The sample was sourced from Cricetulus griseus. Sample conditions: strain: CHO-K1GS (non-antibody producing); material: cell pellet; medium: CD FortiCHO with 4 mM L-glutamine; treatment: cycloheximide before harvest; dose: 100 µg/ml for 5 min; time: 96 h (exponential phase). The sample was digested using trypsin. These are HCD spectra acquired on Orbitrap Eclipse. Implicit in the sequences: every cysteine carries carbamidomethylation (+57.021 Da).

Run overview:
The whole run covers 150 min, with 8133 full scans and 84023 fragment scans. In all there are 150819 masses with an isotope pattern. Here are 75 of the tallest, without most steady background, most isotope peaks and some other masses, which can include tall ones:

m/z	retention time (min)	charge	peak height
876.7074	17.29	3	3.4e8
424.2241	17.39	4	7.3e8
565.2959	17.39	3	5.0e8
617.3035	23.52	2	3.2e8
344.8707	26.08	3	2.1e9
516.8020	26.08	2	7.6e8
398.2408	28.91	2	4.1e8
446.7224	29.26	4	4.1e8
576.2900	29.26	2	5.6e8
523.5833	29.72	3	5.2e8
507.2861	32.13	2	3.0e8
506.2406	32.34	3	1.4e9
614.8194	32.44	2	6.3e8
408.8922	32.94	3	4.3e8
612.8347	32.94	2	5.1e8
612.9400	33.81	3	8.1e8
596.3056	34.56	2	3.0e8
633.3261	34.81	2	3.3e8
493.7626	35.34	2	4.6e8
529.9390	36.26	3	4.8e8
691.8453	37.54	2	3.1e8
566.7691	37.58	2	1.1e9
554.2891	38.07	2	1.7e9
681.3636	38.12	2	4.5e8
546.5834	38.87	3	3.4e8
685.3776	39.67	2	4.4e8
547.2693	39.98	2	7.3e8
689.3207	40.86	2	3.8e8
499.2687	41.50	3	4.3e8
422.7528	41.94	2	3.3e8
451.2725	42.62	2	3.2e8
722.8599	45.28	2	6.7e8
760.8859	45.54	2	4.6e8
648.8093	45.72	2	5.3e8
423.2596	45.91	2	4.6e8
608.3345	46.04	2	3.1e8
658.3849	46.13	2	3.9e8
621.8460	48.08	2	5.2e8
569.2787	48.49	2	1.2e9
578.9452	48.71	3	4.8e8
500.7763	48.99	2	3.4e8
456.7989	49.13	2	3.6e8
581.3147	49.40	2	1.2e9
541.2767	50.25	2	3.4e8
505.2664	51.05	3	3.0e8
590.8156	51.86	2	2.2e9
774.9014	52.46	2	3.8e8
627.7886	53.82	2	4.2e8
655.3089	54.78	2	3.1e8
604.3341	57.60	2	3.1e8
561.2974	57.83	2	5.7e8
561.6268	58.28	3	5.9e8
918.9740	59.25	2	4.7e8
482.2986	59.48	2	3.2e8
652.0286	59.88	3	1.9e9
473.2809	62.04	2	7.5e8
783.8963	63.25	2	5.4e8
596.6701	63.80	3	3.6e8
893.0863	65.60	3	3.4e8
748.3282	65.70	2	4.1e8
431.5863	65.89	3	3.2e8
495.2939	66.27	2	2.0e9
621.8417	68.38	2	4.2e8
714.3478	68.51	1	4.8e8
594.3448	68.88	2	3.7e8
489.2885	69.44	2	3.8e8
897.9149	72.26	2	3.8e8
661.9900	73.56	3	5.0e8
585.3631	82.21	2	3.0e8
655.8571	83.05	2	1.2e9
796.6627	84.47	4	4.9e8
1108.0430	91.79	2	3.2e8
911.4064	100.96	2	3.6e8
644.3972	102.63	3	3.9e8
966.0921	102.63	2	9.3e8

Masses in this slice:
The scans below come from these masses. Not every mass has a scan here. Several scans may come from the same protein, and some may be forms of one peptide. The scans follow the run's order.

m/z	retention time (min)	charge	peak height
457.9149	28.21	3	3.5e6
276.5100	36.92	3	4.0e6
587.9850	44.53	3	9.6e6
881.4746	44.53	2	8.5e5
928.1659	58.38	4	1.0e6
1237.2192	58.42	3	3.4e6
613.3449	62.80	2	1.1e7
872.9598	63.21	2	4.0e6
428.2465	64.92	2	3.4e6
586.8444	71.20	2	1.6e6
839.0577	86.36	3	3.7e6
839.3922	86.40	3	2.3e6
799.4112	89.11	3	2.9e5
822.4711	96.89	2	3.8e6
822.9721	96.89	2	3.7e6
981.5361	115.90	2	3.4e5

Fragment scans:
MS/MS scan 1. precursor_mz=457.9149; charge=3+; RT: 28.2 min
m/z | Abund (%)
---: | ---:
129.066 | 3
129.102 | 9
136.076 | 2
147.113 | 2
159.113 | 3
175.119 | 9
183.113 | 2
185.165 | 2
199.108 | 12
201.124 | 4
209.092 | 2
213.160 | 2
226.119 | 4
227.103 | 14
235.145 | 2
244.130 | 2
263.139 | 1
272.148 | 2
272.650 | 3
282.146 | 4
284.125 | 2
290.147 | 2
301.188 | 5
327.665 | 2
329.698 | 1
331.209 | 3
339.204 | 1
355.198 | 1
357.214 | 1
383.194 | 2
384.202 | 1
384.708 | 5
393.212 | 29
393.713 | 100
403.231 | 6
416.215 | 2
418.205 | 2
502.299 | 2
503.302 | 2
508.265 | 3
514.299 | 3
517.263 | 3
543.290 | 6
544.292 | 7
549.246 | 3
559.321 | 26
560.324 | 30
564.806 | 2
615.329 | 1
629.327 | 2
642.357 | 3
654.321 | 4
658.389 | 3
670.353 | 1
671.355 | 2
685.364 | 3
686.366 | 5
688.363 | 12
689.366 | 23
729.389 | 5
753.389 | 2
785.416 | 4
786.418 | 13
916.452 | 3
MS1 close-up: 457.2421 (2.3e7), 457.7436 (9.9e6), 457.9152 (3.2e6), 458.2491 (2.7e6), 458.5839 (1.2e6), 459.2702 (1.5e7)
Top hit: DKLVYVHTN[+0.9840]GPK
Reliability: 90%
Protein: ATP-dependent RNA helicase DHX30 (Dhx30, A0A8C2M596)
Matched peaks: 147.113 (y1), 301.188 (y3), 416.215 (y4), 517.263 (y5), 654.321 (y6), 327.665 (y6++), 753.389 (y7), 916.452 (y8), 508.265 (y9++), 564.806 (y10++), 244.130 (b2), 357.214 (b3), 129.102 (y1-H2O), 226.119 (b2-H2O), 227.103 (b2-NH3), 339.204 (b3-H2O), 686.366 (parent++), 136.076 (imm. Y)

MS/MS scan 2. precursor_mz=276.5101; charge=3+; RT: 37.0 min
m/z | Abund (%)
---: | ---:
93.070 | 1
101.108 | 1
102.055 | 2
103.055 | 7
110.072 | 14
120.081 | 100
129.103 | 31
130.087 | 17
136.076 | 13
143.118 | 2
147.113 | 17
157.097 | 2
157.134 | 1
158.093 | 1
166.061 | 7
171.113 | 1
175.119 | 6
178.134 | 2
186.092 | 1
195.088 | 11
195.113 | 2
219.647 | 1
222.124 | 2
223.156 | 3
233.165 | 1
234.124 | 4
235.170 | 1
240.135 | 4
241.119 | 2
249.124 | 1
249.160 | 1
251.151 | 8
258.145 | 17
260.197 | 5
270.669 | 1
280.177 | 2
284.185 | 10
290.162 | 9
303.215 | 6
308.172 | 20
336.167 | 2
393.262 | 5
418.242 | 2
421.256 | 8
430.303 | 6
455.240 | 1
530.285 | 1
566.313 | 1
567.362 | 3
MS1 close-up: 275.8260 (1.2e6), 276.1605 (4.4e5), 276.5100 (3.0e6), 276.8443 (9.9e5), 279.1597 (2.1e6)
Top hit: FIHGLIK
Reliability: 99%
Protein: ATP-dependent RNA helicase DHX30 (Dhx30, A0A8C2M596)
Matched peaks: 147.113 (y1), 260.197 (y2), 430.303 (y4), 567.362 (y5), 284.185 (y5++), 455.240 (b4), 129.103 (y1-H2O), 130.087 (y1-NH3), 233.165 (a2), 143.118 (GL-CO internal), 171.113 (GL internal), 195.088 (HG internal), 223.156 (IH-CO internal), 251.151 (IH internal), 308.172 (IHG internal), 421.256 (IHGL internal), 101.108 (imm. K), 110.072 (imm. H), 120.081 (imm. F)

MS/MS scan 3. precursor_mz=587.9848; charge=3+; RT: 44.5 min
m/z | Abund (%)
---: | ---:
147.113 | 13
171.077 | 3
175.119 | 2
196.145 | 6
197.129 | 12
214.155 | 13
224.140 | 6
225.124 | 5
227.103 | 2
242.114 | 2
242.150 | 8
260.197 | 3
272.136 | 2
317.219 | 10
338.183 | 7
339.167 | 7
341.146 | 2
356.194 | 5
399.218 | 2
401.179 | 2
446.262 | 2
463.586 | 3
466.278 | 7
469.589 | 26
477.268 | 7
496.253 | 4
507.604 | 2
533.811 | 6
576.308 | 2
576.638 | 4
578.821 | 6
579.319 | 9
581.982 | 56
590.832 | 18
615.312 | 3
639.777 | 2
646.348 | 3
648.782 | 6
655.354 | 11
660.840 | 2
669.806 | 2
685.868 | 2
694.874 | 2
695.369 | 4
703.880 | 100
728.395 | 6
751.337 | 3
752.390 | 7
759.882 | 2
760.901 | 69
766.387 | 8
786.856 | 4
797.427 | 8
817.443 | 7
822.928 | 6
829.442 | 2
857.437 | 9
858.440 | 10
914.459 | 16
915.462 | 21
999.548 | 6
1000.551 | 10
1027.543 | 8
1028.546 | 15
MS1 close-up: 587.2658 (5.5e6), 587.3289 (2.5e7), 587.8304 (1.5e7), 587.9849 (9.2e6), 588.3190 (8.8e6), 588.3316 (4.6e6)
Top hit: QLNPENIRPGGPGGLSR
Reliability: 99%
Protein: ATP-dependent RNA helicase DHX30 (Dhx30, A0A8C2M596)
Matched peaks: 175.119 (y1), 797.427 (y9), 399.218 (y9++), 477.268 (y10++), 533.811 (y11++), 590.832 (y12++), 655.354 (y13++), 703.880 (y14++), 469.589 (y14+++), 760.901 (y15++), 507.604 (y15+++), 817.443 (y16++), 242.150 (b2), 356.194 (b3), 646.348 (y13-H2O++), 694.874 (y14-H2O++), 695.369 (y14-NH3++), 752.390 (y15-NH3++), 224.140 (b2-H2O), 225.124 (b2-NH3), 338.183 (b3-H2O), 339.167 (b3-NH3), 214.155 (a2), 581.982 (parent-H2O+++), 227.103 (PE internal), 341.146 (NPE internal)
Apparently also in the isolation window: RDELTLEGIK (2+, m/z 587.33): 147.113 (y1), 260.197 (y2), 272.136 (b2), 317.219 (y3), 401.179 (b3), 446.262 (y4), 615.312 (b5), 728.395 (b6), 857.437 (b7), 914.459 (b8), 1027.543 (b9)

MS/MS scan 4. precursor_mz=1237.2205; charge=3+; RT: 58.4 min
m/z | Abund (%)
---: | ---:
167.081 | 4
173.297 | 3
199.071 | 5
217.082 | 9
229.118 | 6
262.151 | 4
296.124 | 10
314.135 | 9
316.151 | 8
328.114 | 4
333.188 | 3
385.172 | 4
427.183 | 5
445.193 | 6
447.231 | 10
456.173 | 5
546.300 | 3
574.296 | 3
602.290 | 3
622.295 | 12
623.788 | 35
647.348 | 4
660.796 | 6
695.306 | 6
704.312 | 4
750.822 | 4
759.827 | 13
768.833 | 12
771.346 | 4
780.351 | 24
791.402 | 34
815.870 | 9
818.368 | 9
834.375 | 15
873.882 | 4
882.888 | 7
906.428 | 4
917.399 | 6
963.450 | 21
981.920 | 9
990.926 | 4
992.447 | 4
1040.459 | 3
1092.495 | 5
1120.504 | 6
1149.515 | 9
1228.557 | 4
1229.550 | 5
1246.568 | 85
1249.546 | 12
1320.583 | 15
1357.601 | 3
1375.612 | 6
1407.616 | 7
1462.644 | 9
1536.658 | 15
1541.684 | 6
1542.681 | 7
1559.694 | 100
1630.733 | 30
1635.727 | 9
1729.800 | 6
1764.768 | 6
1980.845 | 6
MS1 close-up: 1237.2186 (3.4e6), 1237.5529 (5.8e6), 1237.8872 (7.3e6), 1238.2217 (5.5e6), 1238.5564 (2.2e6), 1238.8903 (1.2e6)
Top hit: SSSFGRPDGTQEASEVESEVAPSEPGEGDGSTVNASR
Reliability: 99%
Protein: ATP-dependent RNA helicase DHX30 (Dhx30, A0A8C2M596)
Matched peaks: 262.151 (y2), 333.188 (y3), 447.231 (y4), 546.300 (y5), 647.348 (y6), 791.402 (y8), 906.428 (y9), 963.450 (y10), 1092.495 (y11), 1149.515 (y12), 1246.568 (y13), 623.788 (y13++), 1375.612 (y14), 1462.644 (y15), 1559.694 (y16), 780.351 (y16++), 1630.733 (y17), 815.870 (y17++), 1729.800 (y18), 622.295 (b6), 834.375 (b8), 992.447 (b10), 1120.504 (b11), 1249.546 (b12), 1320.583 (b13), 660.796 (b13++), 1407.616 (b14), 704.312 (b14++), 1536.658 (b15), 768.833 (b15++), 1635.727 (b16), 818.368 (b16++), 1764.768 (b17), 882.888 (b17++), 1980.845 (b19), 990.926 (b19++), 1040.459 (b20++), 1228.557 (y13-H2O), 1229.550 (y13-NH3), 1357.601 (y14-H2O), 1541.684 (y16-H2O), 1542.681 (y16-NH3), 771.346 (y16-H2O++), 695.306 (b14-H2O++), 759.827 (b15-H2O++), 873.882 (b17-H2O++), 917.399 (b18-H2O++), 981.920 (b19-H2O++), 199.071 (SE-H2O internal), 217.082 (SE internal), 229.118 (EV internal), 296.124 (PSE-H2O internal), 314.135 (PSE internal), 316.151 (SEV internal), 385.172 (APSE internal), 445.193 (SEVE internal), 456.173 (PGEGD internal)

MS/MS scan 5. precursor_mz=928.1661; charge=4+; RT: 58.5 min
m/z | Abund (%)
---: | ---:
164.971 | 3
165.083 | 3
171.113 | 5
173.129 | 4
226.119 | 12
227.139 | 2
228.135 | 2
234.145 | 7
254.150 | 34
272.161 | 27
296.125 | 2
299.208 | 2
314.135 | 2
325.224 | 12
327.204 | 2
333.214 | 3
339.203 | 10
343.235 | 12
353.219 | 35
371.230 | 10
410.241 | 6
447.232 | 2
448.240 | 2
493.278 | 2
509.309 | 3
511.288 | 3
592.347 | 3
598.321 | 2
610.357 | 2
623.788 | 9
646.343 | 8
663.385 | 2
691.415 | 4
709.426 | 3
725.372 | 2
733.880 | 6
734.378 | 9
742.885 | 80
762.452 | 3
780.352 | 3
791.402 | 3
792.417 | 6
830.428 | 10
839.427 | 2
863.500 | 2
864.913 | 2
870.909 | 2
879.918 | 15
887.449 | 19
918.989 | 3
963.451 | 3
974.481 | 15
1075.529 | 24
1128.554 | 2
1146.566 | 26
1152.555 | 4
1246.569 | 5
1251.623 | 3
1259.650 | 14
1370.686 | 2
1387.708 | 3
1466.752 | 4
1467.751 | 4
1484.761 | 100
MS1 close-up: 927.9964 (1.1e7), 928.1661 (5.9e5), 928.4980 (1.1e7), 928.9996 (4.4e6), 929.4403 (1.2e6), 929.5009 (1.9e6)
Same neutral mass as scan 4, at another charge and at about the same time. The peaks in common include that scan's y4, y8, y10, y13, y13++ and y16++.
Top hit: SSSFGRPDGTQEASEVESEVAPSEPGEGDGSTVNASR
Reliability: 60%
Protein: ATP-dependent RNA helicase DHX30 (Dhx30, A0A8C2M596), if the peptide is right
Matched peaks: 447.232 (y4), 734.378 (y7), 791.402 (y8), 963.451 (y10), 1246.569 (y13), 623.788 (y13++), 780.352 (y16++)

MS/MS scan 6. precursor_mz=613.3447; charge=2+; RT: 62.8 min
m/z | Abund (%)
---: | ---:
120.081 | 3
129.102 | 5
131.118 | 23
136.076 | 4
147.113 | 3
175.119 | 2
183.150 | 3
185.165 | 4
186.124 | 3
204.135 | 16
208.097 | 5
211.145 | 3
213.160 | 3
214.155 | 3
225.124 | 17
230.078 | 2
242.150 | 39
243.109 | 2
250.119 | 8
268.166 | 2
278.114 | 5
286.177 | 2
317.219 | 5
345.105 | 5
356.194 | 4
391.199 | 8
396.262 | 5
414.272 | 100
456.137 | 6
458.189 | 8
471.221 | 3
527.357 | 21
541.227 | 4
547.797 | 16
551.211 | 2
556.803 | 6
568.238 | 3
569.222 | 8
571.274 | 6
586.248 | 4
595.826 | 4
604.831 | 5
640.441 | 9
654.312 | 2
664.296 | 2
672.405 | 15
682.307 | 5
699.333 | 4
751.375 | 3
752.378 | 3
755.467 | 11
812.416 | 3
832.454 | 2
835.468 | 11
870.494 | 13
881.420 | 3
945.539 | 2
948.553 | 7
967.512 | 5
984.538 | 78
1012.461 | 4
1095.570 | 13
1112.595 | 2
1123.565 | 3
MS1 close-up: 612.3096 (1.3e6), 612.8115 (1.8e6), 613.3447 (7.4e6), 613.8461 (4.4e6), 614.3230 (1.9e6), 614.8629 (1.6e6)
Top hit: LQNDDILPLGK
Reliability: 99%
Protein: ATP-dependent RNA helicase DHX30 (Dhx30, A0A8C2M596)
Matched peaks: 147.113 (y1), 204.135 (y2), 317.219 (y3), 414.272 (y4), 527.357 (y5), 640.441 (y6), 755.467 (y7), 870.494 (y8), 984.538 (y9), 1112.595 (y10), 556.803 (y10++), 242.150 (b2), 356.194 (b3), 471.221 (b4), 586.248 (b5), 699.333 (b6), 812.416 (b7), 129.102 (y1-H2O), 186.124 (y2-H2O), 396.262 (y4-H2O), 967.512 (y9-NH3), 1095.570 (y10-NH3), 547.797 (y10-H2O++), 225.124 (b2-NH3), 568.238 (b5-H2O), 569.222 (b5-NH3), 682.307 (b6-NH3), 214.155 (a2), 604.831 (parent-NH3++), 183.150 (LP-CO internal), 211.145 (LP internal), 230.078 (ND internal), 243.109 (QN internal), 268.166 (PLG internal), 345.105 (NDD internal), 458.189 (NDDI internal)

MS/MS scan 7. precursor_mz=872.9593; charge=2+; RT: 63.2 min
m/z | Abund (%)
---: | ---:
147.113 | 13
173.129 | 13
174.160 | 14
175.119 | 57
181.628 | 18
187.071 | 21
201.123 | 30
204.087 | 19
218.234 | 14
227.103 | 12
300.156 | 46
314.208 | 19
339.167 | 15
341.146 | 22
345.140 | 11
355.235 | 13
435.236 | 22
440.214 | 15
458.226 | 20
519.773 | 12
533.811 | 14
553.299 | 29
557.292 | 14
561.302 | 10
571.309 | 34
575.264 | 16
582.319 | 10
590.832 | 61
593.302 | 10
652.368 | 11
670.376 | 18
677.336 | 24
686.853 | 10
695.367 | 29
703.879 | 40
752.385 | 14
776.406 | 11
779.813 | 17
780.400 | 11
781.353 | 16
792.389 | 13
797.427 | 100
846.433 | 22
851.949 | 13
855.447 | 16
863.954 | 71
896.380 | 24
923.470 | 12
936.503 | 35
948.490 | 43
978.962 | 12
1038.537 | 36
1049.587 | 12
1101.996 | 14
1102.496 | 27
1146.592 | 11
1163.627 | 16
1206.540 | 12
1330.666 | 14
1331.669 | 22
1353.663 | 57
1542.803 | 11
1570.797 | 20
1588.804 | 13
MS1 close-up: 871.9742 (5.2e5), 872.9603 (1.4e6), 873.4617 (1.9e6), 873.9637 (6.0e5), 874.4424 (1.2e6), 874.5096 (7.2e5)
Relative to scan 3, this peptide measures about 17.03 Da lighter. Recurring here: scan 3's y1, y9, y11++, y12++ and y14++. Shifted by that mass: scan 3's b3 to 339.167.
Top hit: [-17.0265]-QLNPENIRPGGPGGLSR
Reliability: 90%
Protein: ATP-dependent RNA helicase DHX30 (Dhx30, A0A8C2M596)
Matched peaks: 175.119 (y1), 797.427 (y9), 533.811 (y11++), 590.832 (y12++), 703.879 (y14++), 339.167 (b3), 792.389 (b7), 948.490 (b8), 1570.797 (b16), 780.400 (y9-NH3), 936.503 (y10-NH3), 1049.587 (y11-NH3), 1163.627 (y12-NH3), 582.319 (y12-NH3++), 695.367 (y14-NH3++), 752.385 (y15-NH3++), 1353.663 (b14-NH3), 677.336 (b14-NH3++), 1542.803 (a16), 863.954 (parent-H2O++), 173.129 (LS-CO internal), 201.123 (LS internal), 227.103 (PE internal), 341.146 (NPE internal)

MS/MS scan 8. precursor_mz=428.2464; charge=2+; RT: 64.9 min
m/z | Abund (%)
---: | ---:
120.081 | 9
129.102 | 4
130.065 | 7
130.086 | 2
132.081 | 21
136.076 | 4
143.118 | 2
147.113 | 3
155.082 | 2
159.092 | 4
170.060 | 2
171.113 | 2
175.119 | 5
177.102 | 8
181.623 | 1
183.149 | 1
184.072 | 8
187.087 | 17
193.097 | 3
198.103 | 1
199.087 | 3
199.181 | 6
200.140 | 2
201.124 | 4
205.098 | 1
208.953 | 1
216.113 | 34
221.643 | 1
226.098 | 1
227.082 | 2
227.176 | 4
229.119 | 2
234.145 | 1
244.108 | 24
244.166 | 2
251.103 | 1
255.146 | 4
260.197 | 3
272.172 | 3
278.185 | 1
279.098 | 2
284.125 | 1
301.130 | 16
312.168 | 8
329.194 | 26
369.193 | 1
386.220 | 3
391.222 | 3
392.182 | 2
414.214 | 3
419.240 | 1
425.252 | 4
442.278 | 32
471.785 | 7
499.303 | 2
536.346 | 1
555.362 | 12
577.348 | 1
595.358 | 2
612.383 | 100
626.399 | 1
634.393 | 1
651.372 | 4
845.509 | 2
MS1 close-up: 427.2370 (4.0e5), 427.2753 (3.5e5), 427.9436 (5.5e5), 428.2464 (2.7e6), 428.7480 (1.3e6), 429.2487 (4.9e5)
Top hit: GWGLLGPR
Reliability: 99%
Protein: ATP-dependent RNA helicase DHX30 (Dhx30, A0A8C2M596)
Matched peaks: 175.119 (y1), 272.172 (y2), 329.194 (y3), 442.278 (y4), 221.643 (y4++), 555.362 (y5), 278.185 (y5++), 612.383 (y6), 244.108 (b2), 301.130 (b3), 414.214 (b4), 255.146 (y2-NH3), 312.168 (y3-NH3), 425.252 (y4-NH3), 595.358 (y6-NH3), 391.222 (y7-NH3++), 226.098 (b2-H2O), 216.113 (a2), 386.220 (a4), 419.240 (parent-H2O++), 143.118 (GL-CO internal), 155.082 (GP internal), 171.113 (GL internal), 199.181 (LL-CO internal), 227.176 (LL internal), 159.092 (imm. W)

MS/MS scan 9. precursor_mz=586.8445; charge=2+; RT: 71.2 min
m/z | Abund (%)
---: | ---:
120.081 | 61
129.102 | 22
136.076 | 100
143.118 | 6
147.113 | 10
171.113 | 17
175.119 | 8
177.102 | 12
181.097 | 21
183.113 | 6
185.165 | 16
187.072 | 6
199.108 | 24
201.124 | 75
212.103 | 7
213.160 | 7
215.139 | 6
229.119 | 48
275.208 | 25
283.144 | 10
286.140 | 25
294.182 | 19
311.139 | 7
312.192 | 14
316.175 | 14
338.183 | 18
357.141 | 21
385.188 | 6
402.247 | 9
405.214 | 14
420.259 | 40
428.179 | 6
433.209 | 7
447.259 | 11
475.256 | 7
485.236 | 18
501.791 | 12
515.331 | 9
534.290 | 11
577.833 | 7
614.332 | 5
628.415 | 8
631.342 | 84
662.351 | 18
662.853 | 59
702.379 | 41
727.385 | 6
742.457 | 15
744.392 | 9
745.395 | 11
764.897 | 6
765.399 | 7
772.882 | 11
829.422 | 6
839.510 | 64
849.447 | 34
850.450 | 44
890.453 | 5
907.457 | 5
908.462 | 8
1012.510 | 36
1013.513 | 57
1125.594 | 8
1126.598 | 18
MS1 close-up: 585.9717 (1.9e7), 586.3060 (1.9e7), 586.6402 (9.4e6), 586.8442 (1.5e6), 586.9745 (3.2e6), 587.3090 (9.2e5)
Top hit: GLYPNLIQVR
Reliability: 99%
Protein: ATP-dependent RNA helicase DHX30 (Dhx30, A0A8C2M596)
Matched peaks: 175.119 (y1), 402.247 (y3), 515.331 (y4), 628.415 (y5), 742.457 (y6), 839.510 (y7), 420.259 (y7++), 501.791 (y8++), 171.113 (b2), 143.118 (a2), 577.833 (parent-H2O++), 136.076 (imm. Y)

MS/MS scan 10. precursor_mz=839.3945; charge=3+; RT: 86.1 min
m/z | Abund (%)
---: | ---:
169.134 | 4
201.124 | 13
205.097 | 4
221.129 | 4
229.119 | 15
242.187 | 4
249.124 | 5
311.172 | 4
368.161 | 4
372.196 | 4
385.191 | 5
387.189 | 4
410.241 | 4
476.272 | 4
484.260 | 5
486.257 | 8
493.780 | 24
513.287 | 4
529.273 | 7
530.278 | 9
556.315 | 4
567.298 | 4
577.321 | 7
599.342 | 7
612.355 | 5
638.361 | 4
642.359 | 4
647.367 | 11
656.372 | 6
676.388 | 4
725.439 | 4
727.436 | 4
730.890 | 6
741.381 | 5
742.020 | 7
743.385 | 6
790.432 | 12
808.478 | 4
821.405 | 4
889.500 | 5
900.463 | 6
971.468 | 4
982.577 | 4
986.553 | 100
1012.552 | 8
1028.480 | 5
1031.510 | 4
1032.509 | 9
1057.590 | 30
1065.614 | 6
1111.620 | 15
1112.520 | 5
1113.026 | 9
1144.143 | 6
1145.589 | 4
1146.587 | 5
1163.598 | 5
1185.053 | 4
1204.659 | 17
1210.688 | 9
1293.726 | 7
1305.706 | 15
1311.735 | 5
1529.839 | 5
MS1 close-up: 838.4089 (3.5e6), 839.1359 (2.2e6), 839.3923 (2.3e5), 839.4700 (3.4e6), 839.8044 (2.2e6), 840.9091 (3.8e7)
Top hit: FGSPADNWWRPEPTMPPTSWR at M+1
Reliability: 55%
Protein: ATP-dependent RNA helicase DHX30 (Dhx30, A0A8C2M596), if the peptide is right
Matched peaks: 743.385 (y6), 372.196 (y6++), 1028.480 (y16++), 1112.520 (y18++), 742.020 (y18+++), 205.097 (b2), 1113.026 (y18++ isotope)

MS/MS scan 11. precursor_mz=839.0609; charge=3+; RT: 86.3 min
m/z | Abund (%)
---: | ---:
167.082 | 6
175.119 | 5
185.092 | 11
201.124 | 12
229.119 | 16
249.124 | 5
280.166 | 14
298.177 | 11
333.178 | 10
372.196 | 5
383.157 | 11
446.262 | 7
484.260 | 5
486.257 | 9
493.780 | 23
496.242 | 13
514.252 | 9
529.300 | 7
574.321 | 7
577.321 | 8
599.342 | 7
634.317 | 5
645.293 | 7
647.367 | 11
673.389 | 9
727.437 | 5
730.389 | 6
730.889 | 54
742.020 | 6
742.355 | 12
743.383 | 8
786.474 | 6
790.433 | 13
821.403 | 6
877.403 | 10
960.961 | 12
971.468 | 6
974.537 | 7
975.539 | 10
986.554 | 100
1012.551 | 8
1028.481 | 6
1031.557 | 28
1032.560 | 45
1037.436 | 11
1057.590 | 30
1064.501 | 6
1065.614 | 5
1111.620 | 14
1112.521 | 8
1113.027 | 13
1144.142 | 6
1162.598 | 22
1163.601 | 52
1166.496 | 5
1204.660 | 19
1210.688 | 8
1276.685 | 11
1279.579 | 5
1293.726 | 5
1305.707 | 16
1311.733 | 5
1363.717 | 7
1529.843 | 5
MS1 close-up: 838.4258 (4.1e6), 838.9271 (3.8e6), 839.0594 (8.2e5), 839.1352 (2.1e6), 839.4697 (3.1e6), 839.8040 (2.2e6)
Top hit: FGSPADNWWRPEPTMPPTSWR
Reliability: 60%
Protein: ATP-dependent RNA helicase DHX30 (Dhx30, A0A8C2M596), if the peptide is right
Matched peaks: 175.119 (y1), 743.383 (y6), 372.196 (y6++), 1028.481 (y16++), 1112.521 (y18++), 742.020 (y18+++), 742.355 (y18+++ isotope), 1113.027 (y18++ isotope)
Apparently also in the isolation window: VETGVLKPGMVVTFAPVNVTTEVK (3+, m/z 839.14): 229.119 (b2), 486.257 (b5), 577.321 (y5), 599.342 (b6), 727.437 (b7), 790.433 (y7), 986.554 (y9), 1012.551 (b10), 1057.590 (y10), 1111.620 (b11), 1204.660 (y11), 1210.688 (b12), 1305.707 (y12), 1311.733 (b13), 1529.843 (b15)

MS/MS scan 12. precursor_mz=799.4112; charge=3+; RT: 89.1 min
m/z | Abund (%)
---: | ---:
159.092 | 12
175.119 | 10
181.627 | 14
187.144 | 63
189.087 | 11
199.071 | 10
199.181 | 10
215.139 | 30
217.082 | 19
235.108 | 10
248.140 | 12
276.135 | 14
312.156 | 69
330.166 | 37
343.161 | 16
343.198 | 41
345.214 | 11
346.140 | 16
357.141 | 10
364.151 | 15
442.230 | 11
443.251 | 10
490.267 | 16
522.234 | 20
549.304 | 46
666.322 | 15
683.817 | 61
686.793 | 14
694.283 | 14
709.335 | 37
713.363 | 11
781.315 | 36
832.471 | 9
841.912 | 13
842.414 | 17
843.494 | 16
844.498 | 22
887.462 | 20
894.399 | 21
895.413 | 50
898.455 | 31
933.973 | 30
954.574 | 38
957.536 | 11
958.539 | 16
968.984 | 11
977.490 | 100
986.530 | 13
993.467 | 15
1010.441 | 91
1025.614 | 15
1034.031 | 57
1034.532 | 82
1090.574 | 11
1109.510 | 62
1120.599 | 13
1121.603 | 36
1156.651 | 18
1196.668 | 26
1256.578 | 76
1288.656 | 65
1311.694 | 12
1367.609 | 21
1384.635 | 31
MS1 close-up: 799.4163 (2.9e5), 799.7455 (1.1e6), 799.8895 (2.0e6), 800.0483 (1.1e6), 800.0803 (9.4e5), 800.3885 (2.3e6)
Top hit: DTILSAIEQHPVVVISGDTGCGK
Reliability: 99%
Protein: ATP-dependent RNA helicase DHX30 (Dhx30, A0A8C2M596)
Matched peaks: 522.234 (y5), 694.283 (y7), 781.315 (y8), 894.399 (y9), 993.467 (y10), 1288.656 (y13), 713.363 (y14++), 841.912 (y16++), 898.455 (y17++), 933.973 (y18++), 977.490 (y19++), 1034.031 (y20++), 1090.574 (y21++), 217.082 (b2), 330.166 (b3), 443.251 (b4), 968.984 (y19-NH3++), 199.071 (b2-H2O), 312.156 (b3-H2O), 189.087 (a2), 442.230 (AIEQ internal), 842.414 (y16++ isotope), 1034.532 (y20++ isotope)
Apparently also in the isolation window: TIQFVDWCPTGFK (2+, m/z 799.89): 215.139 (b2), 343.198 (b3), 490.267 (b4), 549.304 (y5), 709.335 (y6), 895.413 (y7), 1010.441 (y8), 1109.510 (y9), 1256.578 (y10), 1384.635 (y11)

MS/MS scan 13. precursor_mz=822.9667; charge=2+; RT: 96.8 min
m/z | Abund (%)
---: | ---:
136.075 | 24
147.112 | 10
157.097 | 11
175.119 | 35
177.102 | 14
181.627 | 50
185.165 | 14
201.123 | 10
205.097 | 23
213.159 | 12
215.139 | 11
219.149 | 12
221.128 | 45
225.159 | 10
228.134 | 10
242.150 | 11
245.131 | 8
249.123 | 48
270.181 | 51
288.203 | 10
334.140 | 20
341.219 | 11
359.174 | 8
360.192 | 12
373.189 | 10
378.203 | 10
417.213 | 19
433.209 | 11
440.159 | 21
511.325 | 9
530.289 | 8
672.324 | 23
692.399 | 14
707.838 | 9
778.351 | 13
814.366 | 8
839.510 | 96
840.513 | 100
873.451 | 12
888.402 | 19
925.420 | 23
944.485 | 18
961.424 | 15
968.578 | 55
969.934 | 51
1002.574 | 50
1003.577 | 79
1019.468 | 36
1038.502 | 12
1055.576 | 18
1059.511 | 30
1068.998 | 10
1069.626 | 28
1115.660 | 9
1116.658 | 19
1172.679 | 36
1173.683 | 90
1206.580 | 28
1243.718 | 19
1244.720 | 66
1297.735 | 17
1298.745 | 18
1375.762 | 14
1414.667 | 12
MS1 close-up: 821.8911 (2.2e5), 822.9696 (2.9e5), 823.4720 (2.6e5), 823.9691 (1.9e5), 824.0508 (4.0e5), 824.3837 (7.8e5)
Top hit: GVLMAGLYPN[+0.9840]LIQVR
Reliability: 85%
Could also be: GVLMAGLYPNLIQ[+0.9840]VR [10%]
The doubt is over which residue is modified.
Protein: ATP-dependent RNA helicase DHX30 (Dhx30, A0A8C2M596)
Matched peaks (top candidate): 175.119 (y1), 840.513 (y7), 1003.577 (y8), 1116.658 (y9), 1173.683 (y10), 1244.720 (y11), 1375.762 (y12), 157.097 (b2), 270.181 (b3), 1243.718 (b12), 136.075 (imm. Y)

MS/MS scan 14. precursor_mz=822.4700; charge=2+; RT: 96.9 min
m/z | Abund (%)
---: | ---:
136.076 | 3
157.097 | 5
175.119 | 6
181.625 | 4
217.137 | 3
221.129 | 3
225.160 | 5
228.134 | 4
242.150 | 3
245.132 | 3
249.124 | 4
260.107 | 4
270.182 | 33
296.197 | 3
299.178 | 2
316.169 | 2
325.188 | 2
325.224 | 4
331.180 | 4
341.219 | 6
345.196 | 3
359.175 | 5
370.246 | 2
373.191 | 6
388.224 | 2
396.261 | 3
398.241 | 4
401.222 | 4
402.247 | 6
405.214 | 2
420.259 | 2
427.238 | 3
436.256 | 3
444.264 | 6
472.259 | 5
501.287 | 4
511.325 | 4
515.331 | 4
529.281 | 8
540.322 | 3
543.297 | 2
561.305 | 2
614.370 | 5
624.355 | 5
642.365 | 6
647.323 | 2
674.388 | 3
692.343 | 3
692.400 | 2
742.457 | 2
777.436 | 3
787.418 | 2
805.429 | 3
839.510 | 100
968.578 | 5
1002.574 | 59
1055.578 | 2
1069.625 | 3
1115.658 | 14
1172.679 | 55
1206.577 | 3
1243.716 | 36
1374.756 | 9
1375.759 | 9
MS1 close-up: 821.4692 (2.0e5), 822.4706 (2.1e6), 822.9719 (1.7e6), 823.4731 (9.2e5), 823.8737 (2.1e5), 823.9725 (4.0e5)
Compared with scan 13, the neutral mass is about 0.99 Da lighter. The peaks in common include scan 13's b2, b3 and y1. Moved by the same mass: scan 13's y7 to 839.510, y8 to 1002.574, y9 to 1115.658, y10 to 1172.679, y11 to 1243.716.
Top hit: GVLMAGLYPNLIQVR
Reliability: 99%
Protein: ATP-dependent RNA helicase DHX30 (Dhx30, A0A8C2M596)
Matched peaks: 175.119 (y1), 402.247 (y3), 515.331 (y4), 742.457 (y6), 839.510 (y7), 420.259 (y7++), 1002.574 (y8), 1115.658 (y9), 1172.679 (y10), 1243.716 (y11), 1374.756 (y12), 157.097 (b2), 270.182 (b3), 401.222 (b4), 472.259 (b5), 529.281 (b6), 642.365 (b7), 805.429 (b8), 624.355 (b7-H2O), 787.418 (b8-H2O), 444.264 (a5), 501.287 (a6), 614.370 (a7), 777.436 (a8), 217.137 (LM-CO internal), 228.134 (NL internal), 242.150 (IQ internal), 245.132 (LM internal), 260.107 (MAG internal), 316.169 (LMA internal), 325.188 (PNL internal), 341.219 (NLI internal), 373.191 (LMAG internal), 405.214 (AGLY internal), 136.076 (imm. Y), 1375.759 (y12 isotope)

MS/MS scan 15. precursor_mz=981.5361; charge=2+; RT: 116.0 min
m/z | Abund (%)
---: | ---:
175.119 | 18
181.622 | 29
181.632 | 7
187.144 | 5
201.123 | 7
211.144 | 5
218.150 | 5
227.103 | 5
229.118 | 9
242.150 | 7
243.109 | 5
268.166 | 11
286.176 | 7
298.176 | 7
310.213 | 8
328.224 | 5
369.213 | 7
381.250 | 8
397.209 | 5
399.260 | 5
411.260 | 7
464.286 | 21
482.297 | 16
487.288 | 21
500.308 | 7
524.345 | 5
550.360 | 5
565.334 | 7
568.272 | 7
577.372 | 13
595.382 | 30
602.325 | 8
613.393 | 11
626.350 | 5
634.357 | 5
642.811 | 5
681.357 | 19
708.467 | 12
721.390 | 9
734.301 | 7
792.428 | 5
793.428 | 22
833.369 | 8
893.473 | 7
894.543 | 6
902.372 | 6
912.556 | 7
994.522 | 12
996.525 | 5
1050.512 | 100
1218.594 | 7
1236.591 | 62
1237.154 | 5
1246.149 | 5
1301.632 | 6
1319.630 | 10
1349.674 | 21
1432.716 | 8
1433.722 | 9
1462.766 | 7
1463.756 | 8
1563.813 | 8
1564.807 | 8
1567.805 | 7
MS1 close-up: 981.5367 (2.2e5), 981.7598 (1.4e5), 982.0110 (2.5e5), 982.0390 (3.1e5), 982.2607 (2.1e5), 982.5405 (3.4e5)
Top hit: LATLTLLWPCPMTFVAK
Reliability: 99%
Protein: ATP-dependent RNA helicase DHX30 (Dhx30, A0A8C2M596)
Matched peaks: 218.150 (y2), 464.286 (y4), 565.334 (y5), 793.428 (y7), 1050.512 (y9), 1236.591 (y10), 1349.674 (y11), 1462.766 (y12), 1563.813 (y13), 286.176 (b3), 399.260 (b4), 500.308 (b5), 613.393 (b6), 912.556 (b8), 201.123 (y2-NH3), 268.166 (b3-H2O), 381.250 (b4-H2O), 482.297 (b5-H2O), 595.382 (b6-H2O), 708.467 (b7-H2O), 894.543 (b8-H2O), 310.213 (LTL-H2O internal), 328.224 (LTL internal), 734.301 (PCPMTF internal), 1564.807 (y13 isotope)

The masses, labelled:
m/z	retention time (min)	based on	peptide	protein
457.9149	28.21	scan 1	DKLVYVHTN[+0.9840]GPK	Dhx30
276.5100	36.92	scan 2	FIHGLIK	Dhx30
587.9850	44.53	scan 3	QLNPENIRPGGPGGLSR	Dhx30
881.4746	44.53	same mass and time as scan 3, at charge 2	QLNPENIRPGGPGGLSR	Dhx30
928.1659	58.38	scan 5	SSSFGRPDGTQEASEVESEVAPSEPGEGDGSTVNASR (uncertain)	Dhx30, if the peptide is right
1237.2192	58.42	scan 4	SSSFGRPDGTQEASEVESEVAPSEPGEGDGSTVNASR	Dhx30
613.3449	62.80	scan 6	LQNDDILPLGK	Dhx30
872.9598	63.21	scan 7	[-17.0265]-QLNPENIRPGGPGGLSR	Dhx30
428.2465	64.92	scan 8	GWGLLGPR	Dhx30
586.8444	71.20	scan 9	GLYPNLIQVR	Dhx30
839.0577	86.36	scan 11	FGSPADNWWRPEPTMPPTSWR (uncertain)	Dhx30, if the peptide is right
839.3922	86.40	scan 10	FGSPADNWWRPEPTMPPTSWR at M+1 (uncertain)	Dhx30, if the peptide is right
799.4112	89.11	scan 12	DTILSAIEQHPVVVISGDTGCGK	Dhx30
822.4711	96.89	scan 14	GVLMAGLYPNLIQVR	Dhx30
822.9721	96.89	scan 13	GVLMAGLYPN[+0.9840]LIQVR (site uncertain)	Dhx30
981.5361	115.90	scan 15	LATLTLLWPCPMTFVAK	Dhx30

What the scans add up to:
- Scans 1, 2, 3, 4, 6, 7, 8, 9, 12, 13, 14 and 15: 10 peptides of ATP-dependent RNA helicase DHX30 (Dhx30, A0A8C2M596). These scans cover residues 36-72, 100-111, 151-158, 195-211, 305-321, 406-416, 469-491, 1002-1008 and 1045-1059 of its 1222 residues. Scans 5, 10 and 11 may belong here too.